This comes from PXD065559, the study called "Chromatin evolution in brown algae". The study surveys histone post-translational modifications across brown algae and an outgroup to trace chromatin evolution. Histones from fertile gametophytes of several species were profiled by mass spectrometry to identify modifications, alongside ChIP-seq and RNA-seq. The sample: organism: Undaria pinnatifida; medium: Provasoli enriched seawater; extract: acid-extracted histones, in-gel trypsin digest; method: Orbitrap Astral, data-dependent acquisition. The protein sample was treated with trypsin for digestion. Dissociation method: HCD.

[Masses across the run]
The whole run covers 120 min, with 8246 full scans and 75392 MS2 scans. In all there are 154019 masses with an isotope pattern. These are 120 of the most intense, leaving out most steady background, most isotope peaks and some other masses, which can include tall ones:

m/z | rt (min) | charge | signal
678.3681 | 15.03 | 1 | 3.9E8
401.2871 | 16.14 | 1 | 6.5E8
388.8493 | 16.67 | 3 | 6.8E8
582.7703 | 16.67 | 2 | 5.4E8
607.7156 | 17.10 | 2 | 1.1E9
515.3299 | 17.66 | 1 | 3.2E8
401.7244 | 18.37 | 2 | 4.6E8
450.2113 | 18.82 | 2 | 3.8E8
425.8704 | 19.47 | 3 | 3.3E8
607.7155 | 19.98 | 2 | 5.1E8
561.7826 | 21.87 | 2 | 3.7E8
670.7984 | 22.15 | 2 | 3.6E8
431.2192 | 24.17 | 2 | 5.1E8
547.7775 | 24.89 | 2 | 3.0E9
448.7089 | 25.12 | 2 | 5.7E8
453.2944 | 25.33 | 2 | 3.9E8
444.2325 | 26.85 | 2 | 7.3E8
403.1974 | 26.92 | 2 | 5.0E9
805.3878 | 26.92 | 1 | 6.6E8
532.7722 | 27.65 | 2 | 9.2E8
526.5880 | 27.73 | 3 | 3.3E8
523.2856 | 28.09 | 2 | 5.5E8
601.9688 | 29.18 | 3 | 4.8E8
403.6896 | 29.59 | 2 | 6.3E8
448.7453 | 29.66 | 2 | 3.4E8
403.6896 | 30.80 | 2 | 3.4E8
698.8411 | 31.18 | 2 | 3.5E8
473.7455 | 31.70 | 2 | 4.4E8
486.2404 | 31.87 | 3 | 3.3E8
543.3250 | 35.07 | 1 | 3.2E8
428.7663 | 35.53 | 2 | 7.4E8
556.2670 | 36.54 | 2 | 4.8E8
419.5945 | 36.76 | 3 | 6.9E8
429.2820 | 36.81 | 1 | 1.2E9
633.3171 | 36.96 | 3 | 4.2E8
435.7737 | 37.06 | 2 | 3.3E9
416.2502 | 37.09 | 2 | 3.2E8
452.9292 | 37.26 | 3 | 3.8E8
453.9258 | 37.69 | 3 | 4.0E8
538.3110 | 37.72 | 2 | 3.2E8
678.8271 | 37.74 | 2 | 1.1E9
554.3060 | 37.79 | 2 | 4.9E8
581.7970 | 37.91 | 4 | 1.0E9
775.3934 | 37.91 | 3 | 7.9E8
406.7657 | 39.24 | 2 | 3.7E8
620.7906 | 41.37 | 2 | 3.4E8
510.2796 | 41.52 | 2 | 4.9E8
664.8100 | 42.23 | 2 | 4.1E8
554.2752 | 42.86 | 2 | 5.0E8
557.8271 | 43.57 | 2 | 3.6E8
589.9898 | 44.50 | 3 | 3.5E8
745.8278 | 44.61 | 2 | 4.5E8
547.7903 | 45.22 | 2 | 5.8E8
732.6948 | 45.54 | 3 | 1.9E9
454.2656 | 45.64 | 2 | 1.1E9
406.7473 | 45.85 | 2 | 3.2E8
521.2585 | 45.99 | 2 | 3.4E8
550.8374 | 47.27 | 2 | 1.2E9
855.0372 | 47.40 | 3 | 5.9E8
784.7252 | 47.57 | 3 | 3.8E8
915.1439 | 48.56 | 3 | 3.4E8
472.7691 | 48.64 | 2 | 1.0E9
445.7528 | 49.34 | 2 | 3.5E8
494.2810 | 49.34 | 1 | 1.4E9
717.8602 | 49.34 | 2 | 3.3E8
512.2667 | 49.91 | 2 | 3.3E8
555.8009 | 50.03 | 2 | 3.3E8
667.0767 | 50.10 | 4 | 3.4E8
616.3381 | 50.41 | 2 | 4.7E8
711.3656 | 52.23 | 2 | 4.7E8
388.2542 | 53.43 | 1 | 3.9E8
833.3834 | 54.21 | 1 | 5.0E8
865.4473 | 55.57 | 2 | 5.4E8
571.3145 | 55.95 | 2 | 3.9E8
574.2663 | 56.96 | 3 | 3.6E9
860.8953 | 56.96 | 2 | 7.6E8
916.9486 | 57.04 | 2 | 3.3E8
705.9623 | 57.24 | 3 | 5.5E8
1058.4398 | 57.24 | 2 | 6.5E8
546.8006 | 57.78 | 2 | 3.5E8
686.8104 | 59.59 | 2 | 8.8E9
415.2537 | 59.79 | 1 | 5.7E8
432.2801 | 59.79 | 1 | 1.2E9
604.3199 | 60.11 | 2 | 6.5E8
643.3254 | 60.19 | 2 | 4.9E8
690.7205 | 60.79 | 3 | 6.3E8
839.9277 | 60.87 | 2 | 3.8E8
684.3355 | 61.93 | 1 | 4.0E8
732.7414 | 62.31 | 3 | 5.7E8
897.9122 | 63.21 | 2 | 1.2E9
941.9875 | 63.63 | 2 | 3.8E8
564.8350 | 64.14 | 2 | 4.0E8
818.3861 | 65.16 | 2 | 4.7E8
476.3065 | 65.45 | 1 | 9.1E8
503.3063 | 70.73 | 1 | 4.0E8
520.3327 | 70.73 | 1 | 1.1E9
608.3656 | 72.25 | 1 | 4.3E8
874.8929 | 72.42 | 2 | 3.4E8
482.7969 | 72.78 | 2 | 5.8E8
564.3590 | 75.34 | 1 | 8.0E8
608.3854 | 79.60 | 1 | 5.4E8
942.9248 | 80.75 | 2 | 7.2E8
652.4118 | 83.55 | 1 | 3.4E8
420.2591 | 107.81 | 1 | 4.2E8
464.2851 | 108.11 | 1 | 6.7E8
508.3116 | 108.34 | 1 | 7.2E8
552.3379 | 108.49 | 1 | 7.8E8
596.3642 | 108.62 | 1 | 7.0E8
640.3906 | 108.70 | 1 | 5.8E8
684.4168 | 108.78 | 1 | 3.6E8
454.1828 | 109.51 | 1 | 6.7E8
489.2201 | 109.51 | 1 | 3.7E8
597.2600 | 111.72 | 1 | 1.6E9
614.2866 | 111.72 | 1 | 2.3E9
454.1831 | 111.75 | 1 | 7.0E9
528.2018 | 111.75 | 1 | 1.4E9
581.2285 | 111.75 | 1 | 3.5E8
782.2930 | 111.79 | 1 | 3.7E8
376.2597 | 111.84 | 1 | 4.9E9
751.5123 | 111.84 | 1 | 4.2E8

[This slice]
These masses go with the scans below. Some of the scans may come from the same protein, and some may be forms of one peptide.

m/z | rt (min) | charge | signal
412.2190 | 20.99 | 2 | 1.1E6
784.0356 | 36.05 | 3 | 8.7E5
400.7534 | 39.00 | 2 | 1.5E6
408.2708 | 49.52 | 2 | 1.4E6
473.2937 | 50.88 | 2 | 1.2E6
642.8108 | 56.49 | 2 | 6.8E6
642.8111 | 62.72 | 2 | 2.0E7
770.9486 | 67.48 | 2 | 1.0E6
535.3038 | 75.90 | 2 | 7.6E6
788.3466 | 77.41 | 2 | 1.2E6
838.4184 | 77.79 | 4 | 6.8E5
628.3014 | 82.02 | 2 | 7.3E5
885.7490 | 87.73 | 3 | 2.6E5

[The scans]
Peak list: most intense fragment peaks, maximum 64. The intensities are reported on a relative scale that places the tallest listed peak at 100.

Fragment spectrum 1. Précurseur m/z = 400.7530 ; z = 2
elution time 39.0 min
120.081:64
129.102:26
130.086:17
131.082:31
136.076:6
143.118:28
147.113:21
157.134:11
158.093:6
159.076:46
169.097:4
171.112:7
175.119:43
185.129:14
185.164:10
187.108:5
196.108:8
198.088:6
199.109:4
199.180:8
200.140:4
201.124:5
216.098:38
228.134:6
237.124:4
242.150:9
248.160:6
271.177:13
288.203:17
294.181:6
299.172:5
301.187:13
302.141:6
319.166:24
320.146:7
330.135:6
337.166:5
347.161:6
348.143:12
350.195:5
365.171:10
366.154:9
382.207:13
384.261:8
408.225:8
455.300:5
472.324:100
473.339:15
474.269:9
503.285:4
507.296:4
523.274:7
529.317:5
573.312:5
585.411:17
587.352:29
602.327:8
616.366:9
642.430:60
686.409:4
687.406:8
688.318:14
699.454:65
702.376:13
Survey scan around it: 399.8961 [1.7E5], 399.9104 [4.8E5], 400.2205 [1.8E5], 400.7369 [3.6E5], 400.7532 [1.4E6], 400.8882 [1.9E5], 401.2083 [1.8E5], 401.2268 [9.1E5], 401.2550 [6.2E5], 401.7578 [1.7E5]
Peak annotations:
- y1 +R, 175.12
- y2 +I, 288.20
- y4 +AL, 472.32
- y5 +I, 585.41
- y6 +G, 642.43
- y7 +G, 699.45
- b2 +TG, 159.08
- b3 +G, 216.10
- y1-NH3, 158.09
- y2-NH3, 271.18
- y3-NH3, 384.26
- y4-NH3, 455.30
- b3-H2O, 198.09
- b5-H2O, 382.21
- a2, 131.08
- GI-CO internal, 143.12
- IA-CO internal, 157.13
- GI internal, 171.11
- IA internal, 185.13
- GGI internal, 228.13
- GIA internal, 242.15
- GGIA internal, 299.17
Putative IDs:
* TGGIALIR (prob. 0.95)
From: Acetolactate synthase small subunit (ilvH, A0A6B7IIL7, Scytosiphon promiscuus)

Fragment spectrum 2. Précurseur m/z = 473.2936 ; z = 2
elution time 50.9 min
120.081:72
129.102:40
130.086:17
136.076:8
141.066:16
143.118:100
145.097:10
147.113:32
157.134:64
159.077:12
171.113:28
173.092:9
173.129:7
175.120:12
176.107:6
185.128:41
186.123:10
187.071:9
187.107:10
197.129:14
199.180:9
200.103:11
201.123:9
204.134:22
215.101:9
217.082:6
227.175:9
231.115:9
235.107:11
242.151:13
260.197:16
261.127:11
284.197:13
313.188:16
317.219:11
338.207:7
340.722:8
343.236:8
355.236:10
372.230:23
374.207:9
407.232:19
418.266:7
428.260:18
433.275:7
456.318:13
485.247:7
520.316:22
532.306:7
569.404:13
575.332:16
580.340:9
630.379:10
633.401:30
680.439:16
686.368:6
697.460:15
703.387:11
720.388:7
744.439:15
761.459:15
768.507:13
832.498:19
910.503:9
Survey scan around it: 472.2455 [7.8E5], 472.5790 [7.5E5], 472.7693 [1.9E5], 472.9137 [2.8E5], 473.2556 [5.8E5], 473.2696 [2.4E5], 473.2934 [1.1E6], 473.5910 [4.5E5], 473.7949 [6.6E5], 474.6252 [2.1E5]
Peak annotations:
- y1 +K, 147.11
- y2 +I, 260.20
- y3 +M(+15.99), 407.23
- y4 +L, 520.32
- y5 +L, 633.40
- y6 +Q, 761.46
- y7 +A, 832.50
- b2 +LA, 185.13
- b3 +Q, 313.19
- y1-H2O, 129.10
- y1-NH3, 130.09
- y3-CH4SO, 343.24
- y4-CH4SO, 456.32
- y5-CH4SO, 569.40
- y6-CH4SO, 697.46
- y6-NH3, 744.44
- a2, 157.13
- QLL internal, 355.24
Putative IDs:
* LAQLLM(+15.99)IK (prob. 0.99)
From: 50S ribosomal protein L29 (rpl29, A0A6B7IKR5, Scytosiphon promiscuus)

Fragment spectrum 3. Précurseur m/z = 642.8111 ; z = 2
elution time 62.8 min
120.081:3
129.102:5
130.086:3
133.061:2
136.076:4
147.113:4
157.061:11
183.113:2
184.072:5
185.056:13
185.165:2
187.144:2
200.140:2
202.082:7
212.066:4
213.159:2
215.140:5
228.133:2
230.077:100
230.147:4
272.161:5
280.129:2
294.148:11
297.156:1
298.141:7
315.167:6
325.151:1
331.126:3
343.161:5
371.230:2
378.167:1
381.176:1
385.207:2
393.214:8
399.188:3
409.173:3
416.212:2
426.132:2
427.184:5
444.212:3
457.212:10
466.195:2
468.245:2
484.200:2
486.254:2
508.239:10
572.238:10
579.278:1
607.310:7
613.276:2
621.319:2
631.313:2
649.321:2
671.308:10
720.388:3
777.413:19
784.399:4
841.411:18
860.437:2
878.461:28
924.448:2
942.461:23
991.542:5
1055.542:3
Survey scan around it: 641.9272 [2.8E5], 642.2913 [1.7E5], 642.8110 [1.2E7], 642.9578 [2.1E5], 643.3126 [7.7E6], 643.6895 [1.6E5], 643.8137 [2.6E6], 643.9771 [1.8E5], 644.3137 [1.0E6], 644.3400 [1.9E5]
Peak annotations:
- y1 +K, 147.11
- y2 +M(+15.99), 294.15
- y3 +Y, 457.21
- y4 +D, 572.24
- y5 +V, 671.31
- y6 +L, 784.40
- y7 +G, 841.41
- y8 +T, 942.46
- y9 +I, 1055.54
- b2 +(+27.99)-NS, 230.08
- b3 +I, 343.16
- b4 +T, 444.21
- y1-H2O, 129.10
- y1-NH3, 130.09
- y3-CH4SO, 393.21
- y4-CH4SO, 508.24
- y5-CH4SO, 607.31
- y6-CH4SO, 720.39
- y7-CH4SO, 777.41
- y8-CH4SO, 878.46
- y8-H2O, 924.45
- y9-CH4SO, 991.54
- b2-H2O, 212.07
- b3-H2O, 325.15
- b4-NH3, 427.18
- b5-NH3, 484.20
- a2, 202.08
- a3, 315.17
- a4, 416.21
- LV-CO internal, 185.17
- IT-CO internal, 187.14
- LV internal, 213.16
- IT internal, 215.14
- ITG internal, 272.16
- TGLV internal, 371.23
- VDY internal, 378.17
- GLVD internal, 385.21
- DYM(+15.99) internal, 426.13
- Imm-Y, 136.08
Putative IDs:
* (+27.99)-NSITGLVDYM(+15.99)K (prob. 0.70)
* NS(+27.99)ITGLVDYM(+15.99)K (prob. 0.15)
The peaks do not settle the modification site.
From: Photosystem II extrinsic protein V (psbV, A0A7S6ZPA0, Schizocladia ischiensis)

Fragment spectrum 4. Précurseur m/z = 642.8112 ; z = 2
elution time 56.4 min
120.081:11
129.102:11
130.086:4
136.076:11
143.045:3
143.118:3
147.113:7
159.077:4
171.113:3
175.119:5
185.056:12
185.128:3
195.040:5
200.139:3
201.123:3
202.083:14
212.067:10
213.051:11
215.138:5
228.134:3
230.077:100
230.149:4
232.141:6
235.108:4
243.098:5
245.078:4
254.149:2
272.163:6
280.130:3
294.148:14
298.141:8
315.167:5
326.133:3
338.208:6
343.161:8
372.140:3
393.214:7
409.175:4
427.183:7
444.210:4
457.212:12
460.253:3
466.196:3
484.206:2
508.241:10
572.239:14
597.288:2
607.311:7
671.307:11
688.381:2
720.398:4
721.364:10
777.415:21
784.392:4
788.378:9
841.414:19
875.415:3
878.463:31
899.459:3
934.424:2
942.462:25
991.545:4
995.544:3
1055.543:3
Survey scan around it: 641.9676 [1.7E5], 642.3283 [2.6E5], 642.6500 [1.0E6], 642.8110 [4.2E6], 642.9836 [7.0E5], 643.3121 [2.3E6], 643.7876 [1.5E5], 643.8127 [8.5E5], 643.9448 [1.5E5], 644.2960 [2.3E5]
Peak annotations:
- y1 +K, 147.11
- y2 +M(+15.99), 294.15
- y3 +Y, 457.21
- y4 +D, 572.24
- y5 +V, 671.31
- y6 +L, 784.39
- y7 +G, 841.41
- y8 +T, 942.46
- y9 +I, 1055.54
- b1 +(+27.99)-N, 143.05
- b2 +S, 230.08
- b3 +I, 343.16
- b4 +T, 444.21
- y1-H2O, 129.10
- y1-NH3, 130.09
- y2-CH4SO, 230.15
- y3-CH4SO, 393.21
- y4-CH4SO, 508.24
- y5-CH4SO, 607.31
- y6-CH4SO, 720.40
- y7-CH4SO, 777.42
- y8-CH4SO, 878.46
- y9-CH4SO, 991.55
- b2-H2O, 212.07
- b2-NH3, 213.05
- b3-NH3, 326.13
- b4-NH3, 427.18
- b5-NH3, 484.21
- b6-NH3, 597.29
- a2, 202.08
- a3, 315.17
- GL-CO internal, 143.12
- TG internal, 159.08
- GL internal, 171.11
- SI internal, 201.12
- IT internal, 215.14
- ITG-H2O internal, 254.15
- ITG internal, 272.16
- Imm-Y, 136.08
Putative IDs:
* (+27.99)-NSITGLVDYM(+15.99)K (prob. 0.65)
* NS(+27.99)ITGLVDYM(+15.99)K (prob. 0.15)
The peaks do not settle the modification site.
From: Photosystem II extrinsic protein V (psbV, A0A7S6ZPA0, Schizocladia ischiensis), if the peptide is right

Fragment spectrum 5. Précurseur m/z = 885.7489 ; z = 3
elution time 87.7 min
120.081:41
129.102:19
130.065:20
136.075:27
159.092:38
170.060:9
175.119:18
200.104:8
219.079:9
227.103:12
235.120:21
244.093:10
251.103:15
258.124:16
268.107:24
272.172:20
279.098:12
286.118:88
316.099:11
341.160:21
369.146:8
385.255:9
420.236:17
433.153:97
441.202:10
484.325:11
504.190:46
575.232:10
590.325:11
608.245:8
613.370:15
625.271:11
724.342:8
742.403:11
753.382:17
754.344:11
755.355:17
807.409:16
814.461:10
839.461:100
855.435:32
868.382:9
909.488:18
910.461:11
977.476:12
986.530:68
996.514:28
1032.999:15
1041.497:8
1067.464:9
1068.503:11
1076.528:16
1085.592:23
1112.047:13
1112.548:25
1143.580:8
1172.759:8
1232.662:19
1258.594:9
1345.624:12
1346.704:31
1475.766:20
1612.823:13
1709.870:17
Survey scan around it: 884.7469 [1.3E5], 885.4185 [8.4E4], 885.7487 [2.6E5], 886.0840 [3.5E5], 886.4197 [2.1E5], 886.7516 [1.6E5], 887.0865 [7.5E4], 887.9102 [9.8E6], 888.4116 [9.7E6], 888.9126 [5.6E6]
Peak annotations:
- y1 +R, 175.12
- y2 +P, 272.17
- y3 +L, 385.26
- y4 +V, 484.33
- y5 +E, 613.37
- y6 +E, 742.40
- y7 +P, 839.46
- y7^2, 420.24
- y8 +F, 986.53
- y9 +V, 1085.59
- y10 +F, 1232.66
- y11 +N, 1346.70
- y12 +E, 1475.77
- y13 +H, 1612.82
- y14 +P, 1709.87
- y14^2, 855.44
- y18^2, 1076.53
- y19^2 +A, 1112.05
- b2 +(+27.99)-AW, 286.12
- b3 +M(+15.99), 433.15
- b4 +A, 504.19
- b5 +A, 575.23
- y15-H2O^2, 910.46
- b2-H2O, 268.11
- a2, 258.12
- AQ internal, 200.10
- M(+15.99)A internal, 219.08
- PE internal, 227.10
- PH internal, 235.12
- QD internal, 244.09
- PHENF internal, 625.27
- PHENFV internal, 724.34
- Imm-F, 120.08
- Imm-W, 159.09
- y19^2 iso1, 1112.55
Putative IDs:
* (+27.99)-AWM(+15.99)AAQDQPHENFVFPEEVLPR (prob. 0.90)
From: Photosystem II D2 protein (psbD, A0A6B7IIQ2, Scytosiphon promiscuus)

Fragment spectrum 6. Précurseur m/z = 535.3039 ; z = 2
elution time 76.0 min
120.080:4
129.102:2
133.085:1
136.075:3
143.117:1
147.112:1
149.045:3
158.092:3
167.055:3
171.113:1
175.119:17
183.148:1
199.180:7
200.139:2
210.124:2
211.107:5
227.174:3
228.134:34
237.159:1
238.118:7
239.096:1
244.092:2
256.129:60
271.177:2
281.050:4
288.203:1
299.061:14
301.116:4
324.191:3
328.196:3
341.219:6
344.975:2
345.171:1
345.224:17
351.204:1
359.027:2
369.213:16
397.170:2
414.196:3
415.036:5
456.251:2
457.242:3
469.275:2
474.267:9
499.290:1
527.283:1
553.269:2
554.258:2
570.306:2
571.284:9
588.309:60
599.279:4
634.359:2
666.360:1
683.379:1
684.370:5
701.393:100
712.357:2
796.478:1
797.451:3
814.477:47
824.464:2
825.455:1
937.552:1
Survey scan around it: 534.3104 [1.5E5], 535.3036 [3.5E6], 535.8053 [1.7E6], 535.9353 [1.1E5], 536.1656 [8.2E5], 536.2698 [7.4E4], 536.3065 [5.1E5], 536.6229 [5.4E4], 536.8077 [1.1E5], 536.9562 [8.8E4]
Peak annotations:
- y1 +R, 175.12
- y2 +I, 288.20
- y3 +G, 345.22
- y4 +E, 474.27
- y5 +N, 588.31
- y6 +L, 701.39
- y6^2, 351.20
- y7 +L, 814.48
- b2 +(+27.99)-NI, 256.13
- b3 +L, 369.21
- y1-NH3, 158.09
- y2-NH3, 271.18
- y3-NH3, 328.20
- y4-H2O, 456.25
- y4-NH3, 457.24
- y5-NH3, 571.28
- y6-H2O, 683.38
- y6-NH3, 684.37
- y7-NH3, 797.45
- b2-H2O, 238.12
- a2, 228.13
- a3, 341.22
- GI-CO internal, 143.12
- GI internal, 171.11
- IL-CO internal, 199.18
- IL internal, 227.17
- NE internal, 244.09
- NEG internal, 301.12
- LNEG internal, 414.20
Putative IDs:
* (+27.99)-NILLNEGIR (prob. 0.85)
From: Photosystem II D2 protein (psbD, A0A6B7IIQ2, Scytosiphon promiscuus)

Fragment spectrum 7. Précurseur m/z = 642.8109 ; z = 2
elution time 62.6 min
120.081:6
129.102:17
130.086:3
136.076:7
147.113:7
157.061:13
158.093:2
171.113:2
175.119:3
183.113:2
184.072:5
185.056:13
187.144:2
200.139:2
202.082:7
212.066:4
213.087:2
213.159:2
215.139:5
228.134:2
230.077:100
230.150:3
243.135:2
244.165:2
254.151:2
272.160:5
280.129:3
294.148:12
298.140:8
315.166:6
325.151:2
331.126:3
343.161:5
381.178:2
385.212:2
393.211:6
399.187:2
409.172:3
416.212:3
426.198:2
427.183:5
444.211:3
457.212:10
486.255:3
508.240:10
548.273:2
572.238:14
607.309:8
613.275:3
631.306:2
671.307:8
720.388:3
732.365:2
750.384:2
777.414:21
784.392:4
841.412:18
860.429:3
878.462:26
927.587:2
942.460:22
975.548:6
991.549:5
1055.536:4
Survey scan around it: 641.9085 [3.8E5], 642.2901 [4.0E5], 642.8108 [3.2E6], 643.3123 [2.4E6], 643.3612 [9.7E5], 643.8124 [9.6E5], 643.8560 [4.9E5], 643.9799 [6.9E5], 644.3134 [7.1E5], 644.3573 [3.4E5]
Peak annotations:
- y1 +K, 147.11
- y2 +M(+15.99), 294.15
- y3 +Y, 457.21
- y4 +D, 572.24
- y5 +V, 671.31
- y6 +L, 784.39
- y7 +G, 841.41
- y8 +T, 942.46
- y9 +I, 1055.54
- b2 +(+27.99)-NS, 230.08
- b3 +I, 343.16
- b4 +T, 444.21
- y1-H2O, 129.10
- y1-NH3, 130.09
- y2-CH4SO, 230.15
- y3-CH4SO, 393.21
- y4-CH4SO, 508.24
- y5-CH4SO, 607.31
- y6-CH4SO, 720.39
- y7-CH4SO, 777.41
- y8-CH4SO, 878.46
- y9-CH4SO, 991.55
- b2-H2O, 212.07
- b3-H2O, 325.15
- b4-H2O, 426.20
- b4-NH3, 427.18
- a2, 202.08
- a3, 315.17
- a4, 416.21
- GL internal, 171.11
- IT-CO internal, 187.14
- LV internal, 213.16
- IT internal, 215.14
- ITG-H2O internal, 254.15
- ITG internal, 272.16
- Imm-Y, 136.08
Putative IDs:
* (+27.99)-NSITGLVDYM(+15.99)K (prob. 0.75)
* NS(+27.99)ITGLVDYM(+15.99)K (prob. 0.10)
The peaks do not settle the modification site.
From: Photosystem II extrinsic protein V (psbV, A0A7S6ZPA0, Schizocladia ischiensis)

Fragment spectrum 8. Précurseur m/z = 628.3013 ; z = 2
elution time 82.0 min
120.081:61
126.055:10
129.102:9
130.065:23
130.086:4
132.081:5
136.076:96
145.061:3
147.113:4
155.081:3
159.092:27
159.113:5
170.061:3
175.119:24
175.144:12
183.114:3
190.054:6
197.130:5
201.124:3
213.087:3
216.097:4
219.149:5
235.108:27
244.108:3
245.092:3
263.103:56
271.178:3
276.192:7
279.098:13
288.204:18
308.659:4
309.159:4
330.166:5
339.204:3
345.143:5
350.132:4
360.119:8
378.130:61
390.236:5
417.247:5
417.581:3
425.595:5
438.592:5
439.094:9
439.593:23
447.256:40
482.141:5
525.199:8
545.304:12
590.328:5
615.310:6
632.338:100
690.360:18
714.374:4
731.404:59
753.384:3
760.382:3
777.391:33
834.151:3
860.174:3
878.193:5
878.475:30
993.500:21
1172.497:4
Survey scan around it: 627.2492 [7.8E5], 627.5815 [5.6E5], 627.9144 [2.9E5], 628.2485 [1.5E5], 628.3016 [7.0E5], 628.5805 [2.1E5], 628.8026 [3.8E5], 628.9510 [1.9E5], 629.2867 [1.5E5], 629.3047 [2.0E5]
Peak annotations:
- y1 +R, 175.12
- y2 +L, 288.20
- y3 +E, 417.25
- y4 +Q, 545.30
- y5 +S, 632.34
- y6 +V, 731.40
- y7 +F, 878.48
- y8 +D, 993.50
- b2 +(+27.99)-AY, 263.10
- b3 +D, 378.13
- b4 +F, 525.20
- y2-NH3, 271.18
- y5-NH3, 615.31
- y6-NH3, 714.37
- b2-H2O, 245.09
- b3-H2O, 360.12
- a2, 235.11
- a3, 350.13
- SQ internal, 216.10
- YD internal, 279.10
- SQE internal, 345.14
- Imm-F, 120.08
- Imm-Y, 136.08
Putative IDs:
* (+27.99)-AYDFVSQELR (prob. 0.80)
From: Photosystem II D2 protein (psbD, A0A6B7IIQ2, Scytosiphon promiscuus), if the peptide is right

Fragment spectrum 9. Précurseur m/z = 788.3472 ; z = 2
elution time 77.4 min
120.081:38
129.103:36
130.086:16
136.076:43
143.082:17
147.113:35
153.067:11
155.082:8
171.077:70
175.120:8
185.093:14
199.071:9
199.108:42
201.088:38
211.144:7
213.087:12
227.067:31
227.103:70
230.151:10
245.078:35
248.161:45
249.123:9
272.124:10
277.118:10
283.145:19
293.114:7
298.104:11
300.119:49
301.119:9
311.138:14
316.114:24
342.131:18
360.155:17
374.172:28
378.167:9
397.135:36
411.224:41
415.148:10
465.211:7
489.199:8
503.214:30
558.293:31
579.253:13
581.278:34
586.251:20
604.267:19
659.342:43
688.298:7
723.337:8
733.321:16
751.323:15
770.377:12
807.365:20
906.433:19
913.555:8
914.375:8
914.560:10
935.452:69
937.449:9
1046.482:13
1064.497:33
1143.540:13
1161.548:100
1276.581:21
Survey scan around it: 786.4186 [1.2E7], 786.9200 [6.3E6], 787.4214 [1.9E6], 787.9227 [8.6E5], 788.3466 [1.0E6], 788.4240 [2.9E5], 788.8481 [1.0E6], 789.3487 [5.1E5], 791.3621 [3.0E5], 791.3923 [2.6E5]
Peak annotations:
- y1 +K, 147.11
- y2 +T, 248.16
- y3 +Y, 411.22
- y4 +F, 558.29
- y5 +T, 659.34
- y7 +FE, 935.45
- y8 +E, 1064.50
- y9 +P, 1161.55
- y9^2, 581.28
- y10 +D, 1276.58
- b2 +(+27.99)-AA, 171.08
- b3 +E, 300.12
- b4 +D, 415.15
- y1-H2O, 129.10
- y1-NH3, 130.09
- y2-H2O, 230.15
- y6-H2O, 770.38
- y8-H2O, 1046.48
- y9-H2O, 1143.54
- b2-H2O, 153.07
- b4-H2O, 397.14
- a2, 143.08
- a3, 272.12
- DP-CO internal, 185.09
- PE-CO internal, 199.11
- AE internal, 201.09
- DP internal, 213.09
- ED-H2O internal, 227.07
- PE internal, 227.10
- ED internal, 245.08
- TF internal, 249.12
- EF internal, 277.12
- FY-CO internal, 283.15
- AED-H2O internal, 298.10
- FY internal, 311.14
- AED internal, 316.11
- EDP internal, 342.13
- FET-H2O internal, 360.16
- PEF internal, 374.17
- FET internal, 378.17
- DPEF internal, 489.20
- PEFE internal, 503.21
- Imm-F, 120.08
- Imm-Y, 136.08
Putative IDs:
* (+27.99)-AAEDPEFETFYTK (prob. 0.85)
From: Photosystem II D2 protein (psbD, A0A6B7IIQ2, Scytosiphon promiscuus)

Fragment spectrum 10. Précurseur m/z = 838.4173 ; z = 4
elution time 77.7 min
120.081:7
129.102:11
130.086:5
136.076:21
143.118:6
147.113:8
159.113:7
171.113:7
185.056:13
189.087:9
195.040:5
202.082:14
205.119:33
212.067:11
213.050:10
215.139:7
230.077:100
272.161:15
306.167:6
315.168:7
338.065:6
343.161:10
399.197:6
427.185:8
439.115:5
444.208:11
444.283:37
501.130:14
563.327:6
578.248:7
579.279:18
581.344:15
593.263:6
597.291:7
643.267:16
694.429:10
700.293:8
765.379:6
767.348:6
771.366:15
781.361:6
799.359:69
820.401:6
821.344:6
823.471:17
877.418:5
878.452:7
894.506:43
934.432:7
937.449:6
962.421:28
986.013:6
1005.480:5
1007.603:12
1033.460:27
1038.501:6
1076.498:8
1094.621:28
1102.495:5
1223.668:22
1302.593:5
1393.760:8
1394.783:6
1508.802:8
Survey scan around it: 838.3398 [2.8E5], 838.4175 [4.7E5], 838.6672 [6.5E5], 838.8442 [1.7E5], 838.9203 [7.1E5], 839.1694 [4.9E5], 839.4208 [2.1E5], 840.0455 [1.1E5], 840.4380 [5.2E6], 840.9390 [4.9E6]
Peak annotations:
- y1 +K, 147.11
- y4 +PSI, 444.28
- y5 +H, 581.34
- y6 +I, 694.43
- y7 +E, 823.47
- y8 +A, 894.51
- y9 +I, 1007.60
- y10 +S, 1094.62
- y11 +E, 1223.67
- y13 +GL, 1393.76
- y14 +D, 1508.80
- y18^2, 986.01
- b2 +(+27.99)-NS, 230.08
- b3 +I, 343.16
- b4 +T, 444.21
- y1-H2O, 129.10
- y1-NH3, 130.09
- y5-H2O, 563.33
- y16-NH3^2, 878.45
- b2-H2O, 212.07
- b2-NH3, 213.05
- b4-NH3, 427.19
- b6-NH3, 597.29
- b14-NH3^2, 781.36
- a2, 202.08
- a3, 315.17
- GL-CO internal, 143.12
- GL internal, 171.11
- IT internal, 215.14
- ITG internal, 272.16
- PTTYD internal, 578.25
- Imm-Y, 136.08
Putative IDs:
* (+27.99)-NSITGLVDYM(+15.99)KNPTTYDGLESIAEIHPSIK (prob. 0.60)
* NS(+27.99)ITGLVDYM(+15.99)KNPTTYDGLESIAEIHPSIK (prob. 0.20)
The peaks do not settle the modification site.
From: Photosystem II extrinsic protein V (psbV, A0A7S6ZPA0, Schizocladia ischiensis), if the peptide is right

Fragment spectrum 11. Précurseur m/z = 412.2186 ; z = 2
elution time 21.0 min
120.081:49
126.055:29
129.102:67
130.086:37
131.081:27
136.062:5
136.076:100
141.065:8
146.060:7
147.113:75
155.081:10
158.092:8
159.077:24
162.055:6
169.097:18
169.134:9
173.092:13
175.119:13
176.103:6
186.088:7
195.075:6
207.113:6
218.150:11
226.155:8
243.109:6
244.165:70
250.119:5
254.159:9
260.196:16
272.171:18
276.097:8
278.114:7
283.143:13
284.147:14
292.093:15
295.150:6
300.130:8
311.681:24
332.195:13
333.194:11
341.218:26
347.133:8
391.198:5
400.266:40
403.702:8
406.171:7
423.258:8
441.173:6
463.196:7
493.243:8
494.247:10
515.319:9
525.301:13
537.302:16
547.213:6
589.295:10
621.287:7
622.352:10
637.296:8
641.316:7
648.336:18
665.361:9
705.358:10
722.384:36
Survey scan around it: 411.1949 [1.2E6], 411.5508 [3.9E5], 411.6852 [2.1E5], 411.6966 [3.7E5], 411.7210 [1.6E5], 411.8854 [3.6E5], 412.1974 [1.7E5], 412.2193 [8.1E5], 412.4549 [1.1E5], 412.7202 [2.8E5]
Peak annotations:
- y1 +K, 147.11
- y2 +L, 260.20
- y3 +Y, 423.26
- y4 +N, 537.30
- y5 +Q, 665.36
- y6 +G, 722.38
- b2 +TG, 159.08
- y1-H2O, 129.10
- y1-NH3, 130.09
- y5-NH3, 648.34
- y6-NH3, 705.36
- b2-H2O, 141.07
- b5-NH3, 547.21
- a2, 131.08
- prec-NH3^2, 403.70
- GQN internal, 300.13
- NYL internal, 391.20
- QNY internal, 406.17
- GQNY internal, 463.20
- Imm-Y, 136.08
Putative IDs:
* TGQNYLK (prob. 0.98)
From: Acetolactate synthase small subunit (ilvH, A0A6B7IIL7, Scytosiphon promiscuus)

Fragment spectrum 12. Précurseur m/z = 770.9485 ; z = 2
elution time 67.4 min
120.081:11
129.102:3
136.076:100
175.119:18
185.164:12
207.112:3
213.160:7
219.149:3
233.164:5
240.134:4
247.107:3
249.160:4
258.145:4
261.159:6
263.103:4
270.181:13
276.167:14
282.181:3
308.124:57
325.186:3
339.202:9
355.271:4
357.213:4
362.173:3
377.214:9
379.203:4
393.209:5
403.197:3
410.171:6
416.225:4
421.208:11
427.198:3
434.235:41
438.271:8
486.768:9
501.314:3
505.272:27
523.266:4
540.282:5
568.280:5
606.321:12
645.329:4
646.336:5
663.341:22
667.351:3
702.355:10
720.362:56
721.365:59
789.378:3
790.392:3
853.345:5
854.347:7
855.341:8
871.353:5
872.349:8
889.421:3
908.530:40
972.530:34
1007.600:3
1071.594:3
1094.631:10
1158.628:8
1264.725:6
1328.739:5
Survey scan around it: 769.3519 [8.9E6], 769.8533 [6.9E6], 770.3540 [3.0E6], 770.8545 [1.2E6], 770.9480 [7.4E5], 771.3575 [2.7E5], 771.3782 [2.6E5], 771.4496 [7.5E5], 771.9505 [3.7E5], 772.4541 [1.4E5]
Peak annotations: none made
Putative IDs: no peptide assigned

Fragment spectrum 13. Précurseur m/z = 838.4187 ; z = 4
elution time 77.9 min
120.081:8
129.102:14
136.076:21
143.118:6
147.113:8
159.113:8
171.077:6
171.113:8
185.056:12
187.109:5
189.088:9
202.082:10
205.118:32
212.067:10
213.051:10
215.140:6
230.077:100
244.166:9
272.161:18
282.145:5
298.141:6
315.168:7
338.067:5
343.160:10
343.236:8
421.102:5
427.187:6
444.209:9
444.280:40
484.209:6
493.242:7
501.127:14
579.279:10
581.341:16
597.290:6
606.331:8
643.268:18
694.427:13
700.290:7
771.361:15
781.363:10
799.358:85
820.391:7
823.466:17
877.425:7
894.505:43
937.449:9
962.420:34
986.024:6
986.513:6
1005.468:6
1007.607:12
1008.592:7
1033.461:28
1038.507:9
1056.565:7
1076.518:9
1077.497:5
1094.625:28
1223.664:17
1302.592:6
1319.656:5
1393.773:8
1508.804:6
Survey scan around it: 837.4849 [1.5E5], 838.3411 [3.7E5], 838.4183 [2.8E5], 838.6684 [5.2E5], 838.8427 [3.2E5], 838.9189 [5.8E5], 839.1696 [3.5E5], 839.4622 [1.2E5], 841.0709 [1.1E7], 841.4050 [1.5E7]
Peak annotations:
- y1 +K, 147.11
- y4 +PSI, 444.28
- y5 +H, 581.34
- y6 +I, 694.43
- y7 +E, 823.47
- y8 +A, 894.51
- y10 +SI, 1094.63
- y11 +E, 1223.66
- y13 +GL, 1393.77
- y14 +D, 1508.80
- y23^2, 1319.66
- b2 +(+27.99)-NS, 230.08
- b3 +I, 343.16
- b4 +T, 444.21
- y1-H2O, 129.10
- b2-H2O, 212.07
- b2-NH3, 213.05
- b4-NH3, 427.19
- b5-NH3, 484.21
- b6-NH3, 597.29
- b14-NH3^2, 781.36
- a2, 202.08
- a3, 315.17
- GL-CO internal, 143.12
- GL internal, 171.11
- IT internal, 215.14
- ITG internal, 272.16
- Imm-Y, 136.08
Putative IDs:
* (+27.99)-NSITGLVDYM(+15.99)KNPTTYDGLESIAEIHPSIK (prob. 0.55)
* NS(+27.99)ITGLVDYM(+15.99)KNPTTYDGLESIAEIHPSIK (prob. 0.25)
* NSIT(+27.99)GLVDYM(+15.99)KNPTTYDGLESIAEIHPSIK (prob. 0.05)
The peaks do not settle the modification site.
From: Photosystem II extrinsic protein V (psbV, A0A7S6ZPA0, Schizocladia ischiensis)

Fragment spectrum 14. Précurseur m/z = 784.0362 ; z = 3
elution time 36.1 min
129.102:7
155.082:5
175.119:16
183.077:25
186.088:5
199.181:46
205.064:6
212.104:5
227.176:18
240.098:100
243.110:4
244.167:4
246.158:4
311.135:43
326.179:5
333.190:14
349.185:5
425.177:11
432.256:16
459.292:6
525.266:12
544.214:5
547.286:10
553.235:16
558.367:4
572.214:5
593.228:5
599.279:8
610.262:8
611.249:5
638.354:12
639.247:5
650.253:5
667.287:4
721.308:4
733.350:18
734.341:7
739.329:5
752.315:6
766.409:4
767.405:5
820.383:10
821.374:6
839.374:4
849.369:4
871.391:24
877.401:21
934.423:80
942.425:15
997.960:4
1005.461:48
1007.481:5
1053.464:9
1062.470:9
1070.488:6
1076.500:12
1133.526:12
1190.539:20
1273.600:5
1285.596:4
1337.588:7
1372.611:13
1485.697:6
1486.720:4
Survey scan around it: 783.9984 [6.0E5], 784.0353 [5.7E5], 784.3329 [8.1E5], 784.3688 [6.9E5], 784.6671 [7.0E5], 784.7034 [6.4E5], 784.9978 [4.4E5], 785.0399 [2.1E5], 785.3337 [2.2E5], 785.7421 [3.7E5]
Peak annotations:
- y1 +R, 175.12
- y3 +SS, 349.19
- y5 +SY, 599.28
- y8 +SGQ, 871.39
- y9 +A, 942.43
- y10 +Q, 1070.49
- y13 +SSQ, 1372.61
- y14 +L, 1485.70
- y20^2, 1062.47
- b2 +LL, 227.18
- y10-NH3, 1053.46
- y14-H2O^2, 734.34
- a2, 199.18
Putative IDs:
* LLEGEDAHLSSQQASGQSYSSR (prob. 0.99)
From: Keratin, type I cytoskeletal 16 (KRT16, P08779, Homo sapiens) (or a close relative), a common contaminant

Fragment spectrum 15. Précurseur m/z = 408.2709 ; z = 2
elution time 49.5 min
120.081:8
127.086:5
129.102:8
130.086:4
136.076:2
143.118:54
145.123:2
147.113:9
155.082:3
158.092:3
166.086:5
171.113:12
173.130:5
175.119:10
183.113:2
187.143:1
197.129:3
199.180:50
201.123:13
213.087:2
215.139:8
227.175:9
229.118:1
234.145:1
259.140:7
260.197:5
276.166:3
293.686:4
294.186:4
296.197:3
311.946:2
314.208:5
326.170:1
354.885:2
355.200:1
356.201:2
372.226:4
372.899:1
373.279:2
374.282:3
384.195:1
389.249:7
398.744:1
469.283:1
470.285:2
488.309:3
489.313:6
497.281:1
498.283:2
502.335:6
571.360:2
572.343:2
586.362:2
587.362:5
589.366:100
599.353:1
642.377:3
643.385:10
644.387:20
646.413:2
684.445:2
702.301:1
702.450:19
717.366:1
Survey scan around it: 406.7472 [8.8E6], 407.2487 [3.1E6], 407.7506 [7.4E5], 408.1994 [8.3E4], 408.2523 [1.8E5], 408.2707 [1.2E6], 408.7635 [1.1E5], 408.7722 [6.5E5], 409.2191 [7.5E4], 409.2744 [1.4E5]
Peak annotations:
- y1 +R, 175.12
- y2 +T, 276.17
- y3 +L, 389.25
- y4 +L, 502.34
- y5 +S, 589.37
- y6 +I, 702.45
- b2 +II, 227.18
- b3 +S, 314.21
- y1-NH3, 158.09
- y2-NH3, 259.14
- y3-NH3, 372.23
- y5-H2O, 571.36
- y5-NH3, 572.34
- y6-H2O, 684.45
- b3-H2O, 296.20
- a2, 199.18
- IS-CO internal, 173.13
- IS-H2O internal, 183.11
- LT-CO internal, 187.14
- LT-H2O internal, 197.13
- IS internal, 201.12
- LT internal, 215.14
Putative IDs:
* IISLLTR (prob. 0.99)
From: Acetolactate synthase small subunit (ilvH, A0A6B7IIL7, Scytosiphon promiscuus)

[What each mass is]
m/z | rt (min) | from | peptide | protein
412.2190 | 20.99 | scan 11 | TGQNYLK | ilvH
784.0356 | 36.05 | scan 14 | LLEGEDAHLSSQQASGQSYSSR | KRT16 of Homo sapiens (or a close relative), a contaminant
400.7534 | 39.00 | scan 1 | TGGIALIR | ilvH
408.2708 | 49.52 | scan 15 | IISLLTR | ilvH
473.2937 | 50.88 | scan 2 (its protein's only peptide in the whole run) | LAQLLM(+15.99)IK | rpl29 (rests on one peptide)
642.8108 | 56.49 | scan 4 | (+27.99)-NSITGLVDYM(+15.99)K (uncertain) | psbV, if the peptide is right
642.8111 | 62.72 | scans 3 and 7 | (+27.99)-NSITGLVDYM(+15.99)K (site uncertain) | psbV
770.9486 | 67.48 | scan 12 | unknown | -
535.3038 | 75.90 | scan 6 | (+27.99)-NILLNEGIR | psbD
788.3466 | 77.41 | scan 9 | (+27.99)-AAEDPEFETFYTK | psbD
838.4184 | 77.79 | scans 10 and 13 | (+27.99)-NSITGLVDYM(+15.99)KNPTTYDGLESIAEIHPSIK (uncertain) | psbV, if the peptide is right
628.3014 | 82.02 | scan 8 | (+27.99)-AYDFVSQELR (uncertain) | psbD, if the peptide is right
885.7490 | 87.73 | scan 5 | (+27.99)-AWM(+15.99)AAQDQPHENFVFPEEVLPR | psbD

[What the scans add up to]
- Scans 1, 11 and 15: 3 peptides of Acetolactate synthase small subunit (ilvH, A0A6B7IIL7, Scytosiphon promiscuus). These scans cover residues 19-25, 152-159 and 178-184 of its 194 residues.
- Scans 3, 7 and 13: 2 peptides of Photosystem II extrinsic protein V (psbV, A0A7S6ZPA0, Schizocladia ischiensis). These scans cover residues 93-122 of its 163 residues. Scans 4 and 10 may belong here too.
- Scans 5, 6 and 9: 3 peptides of Photosystem II D2 protein (psbD, A0A6B7IIQ2, Scytosiphon promiscuus). These scans cover residues 304-347 of its 351 residues. Scan 8 may belong here too.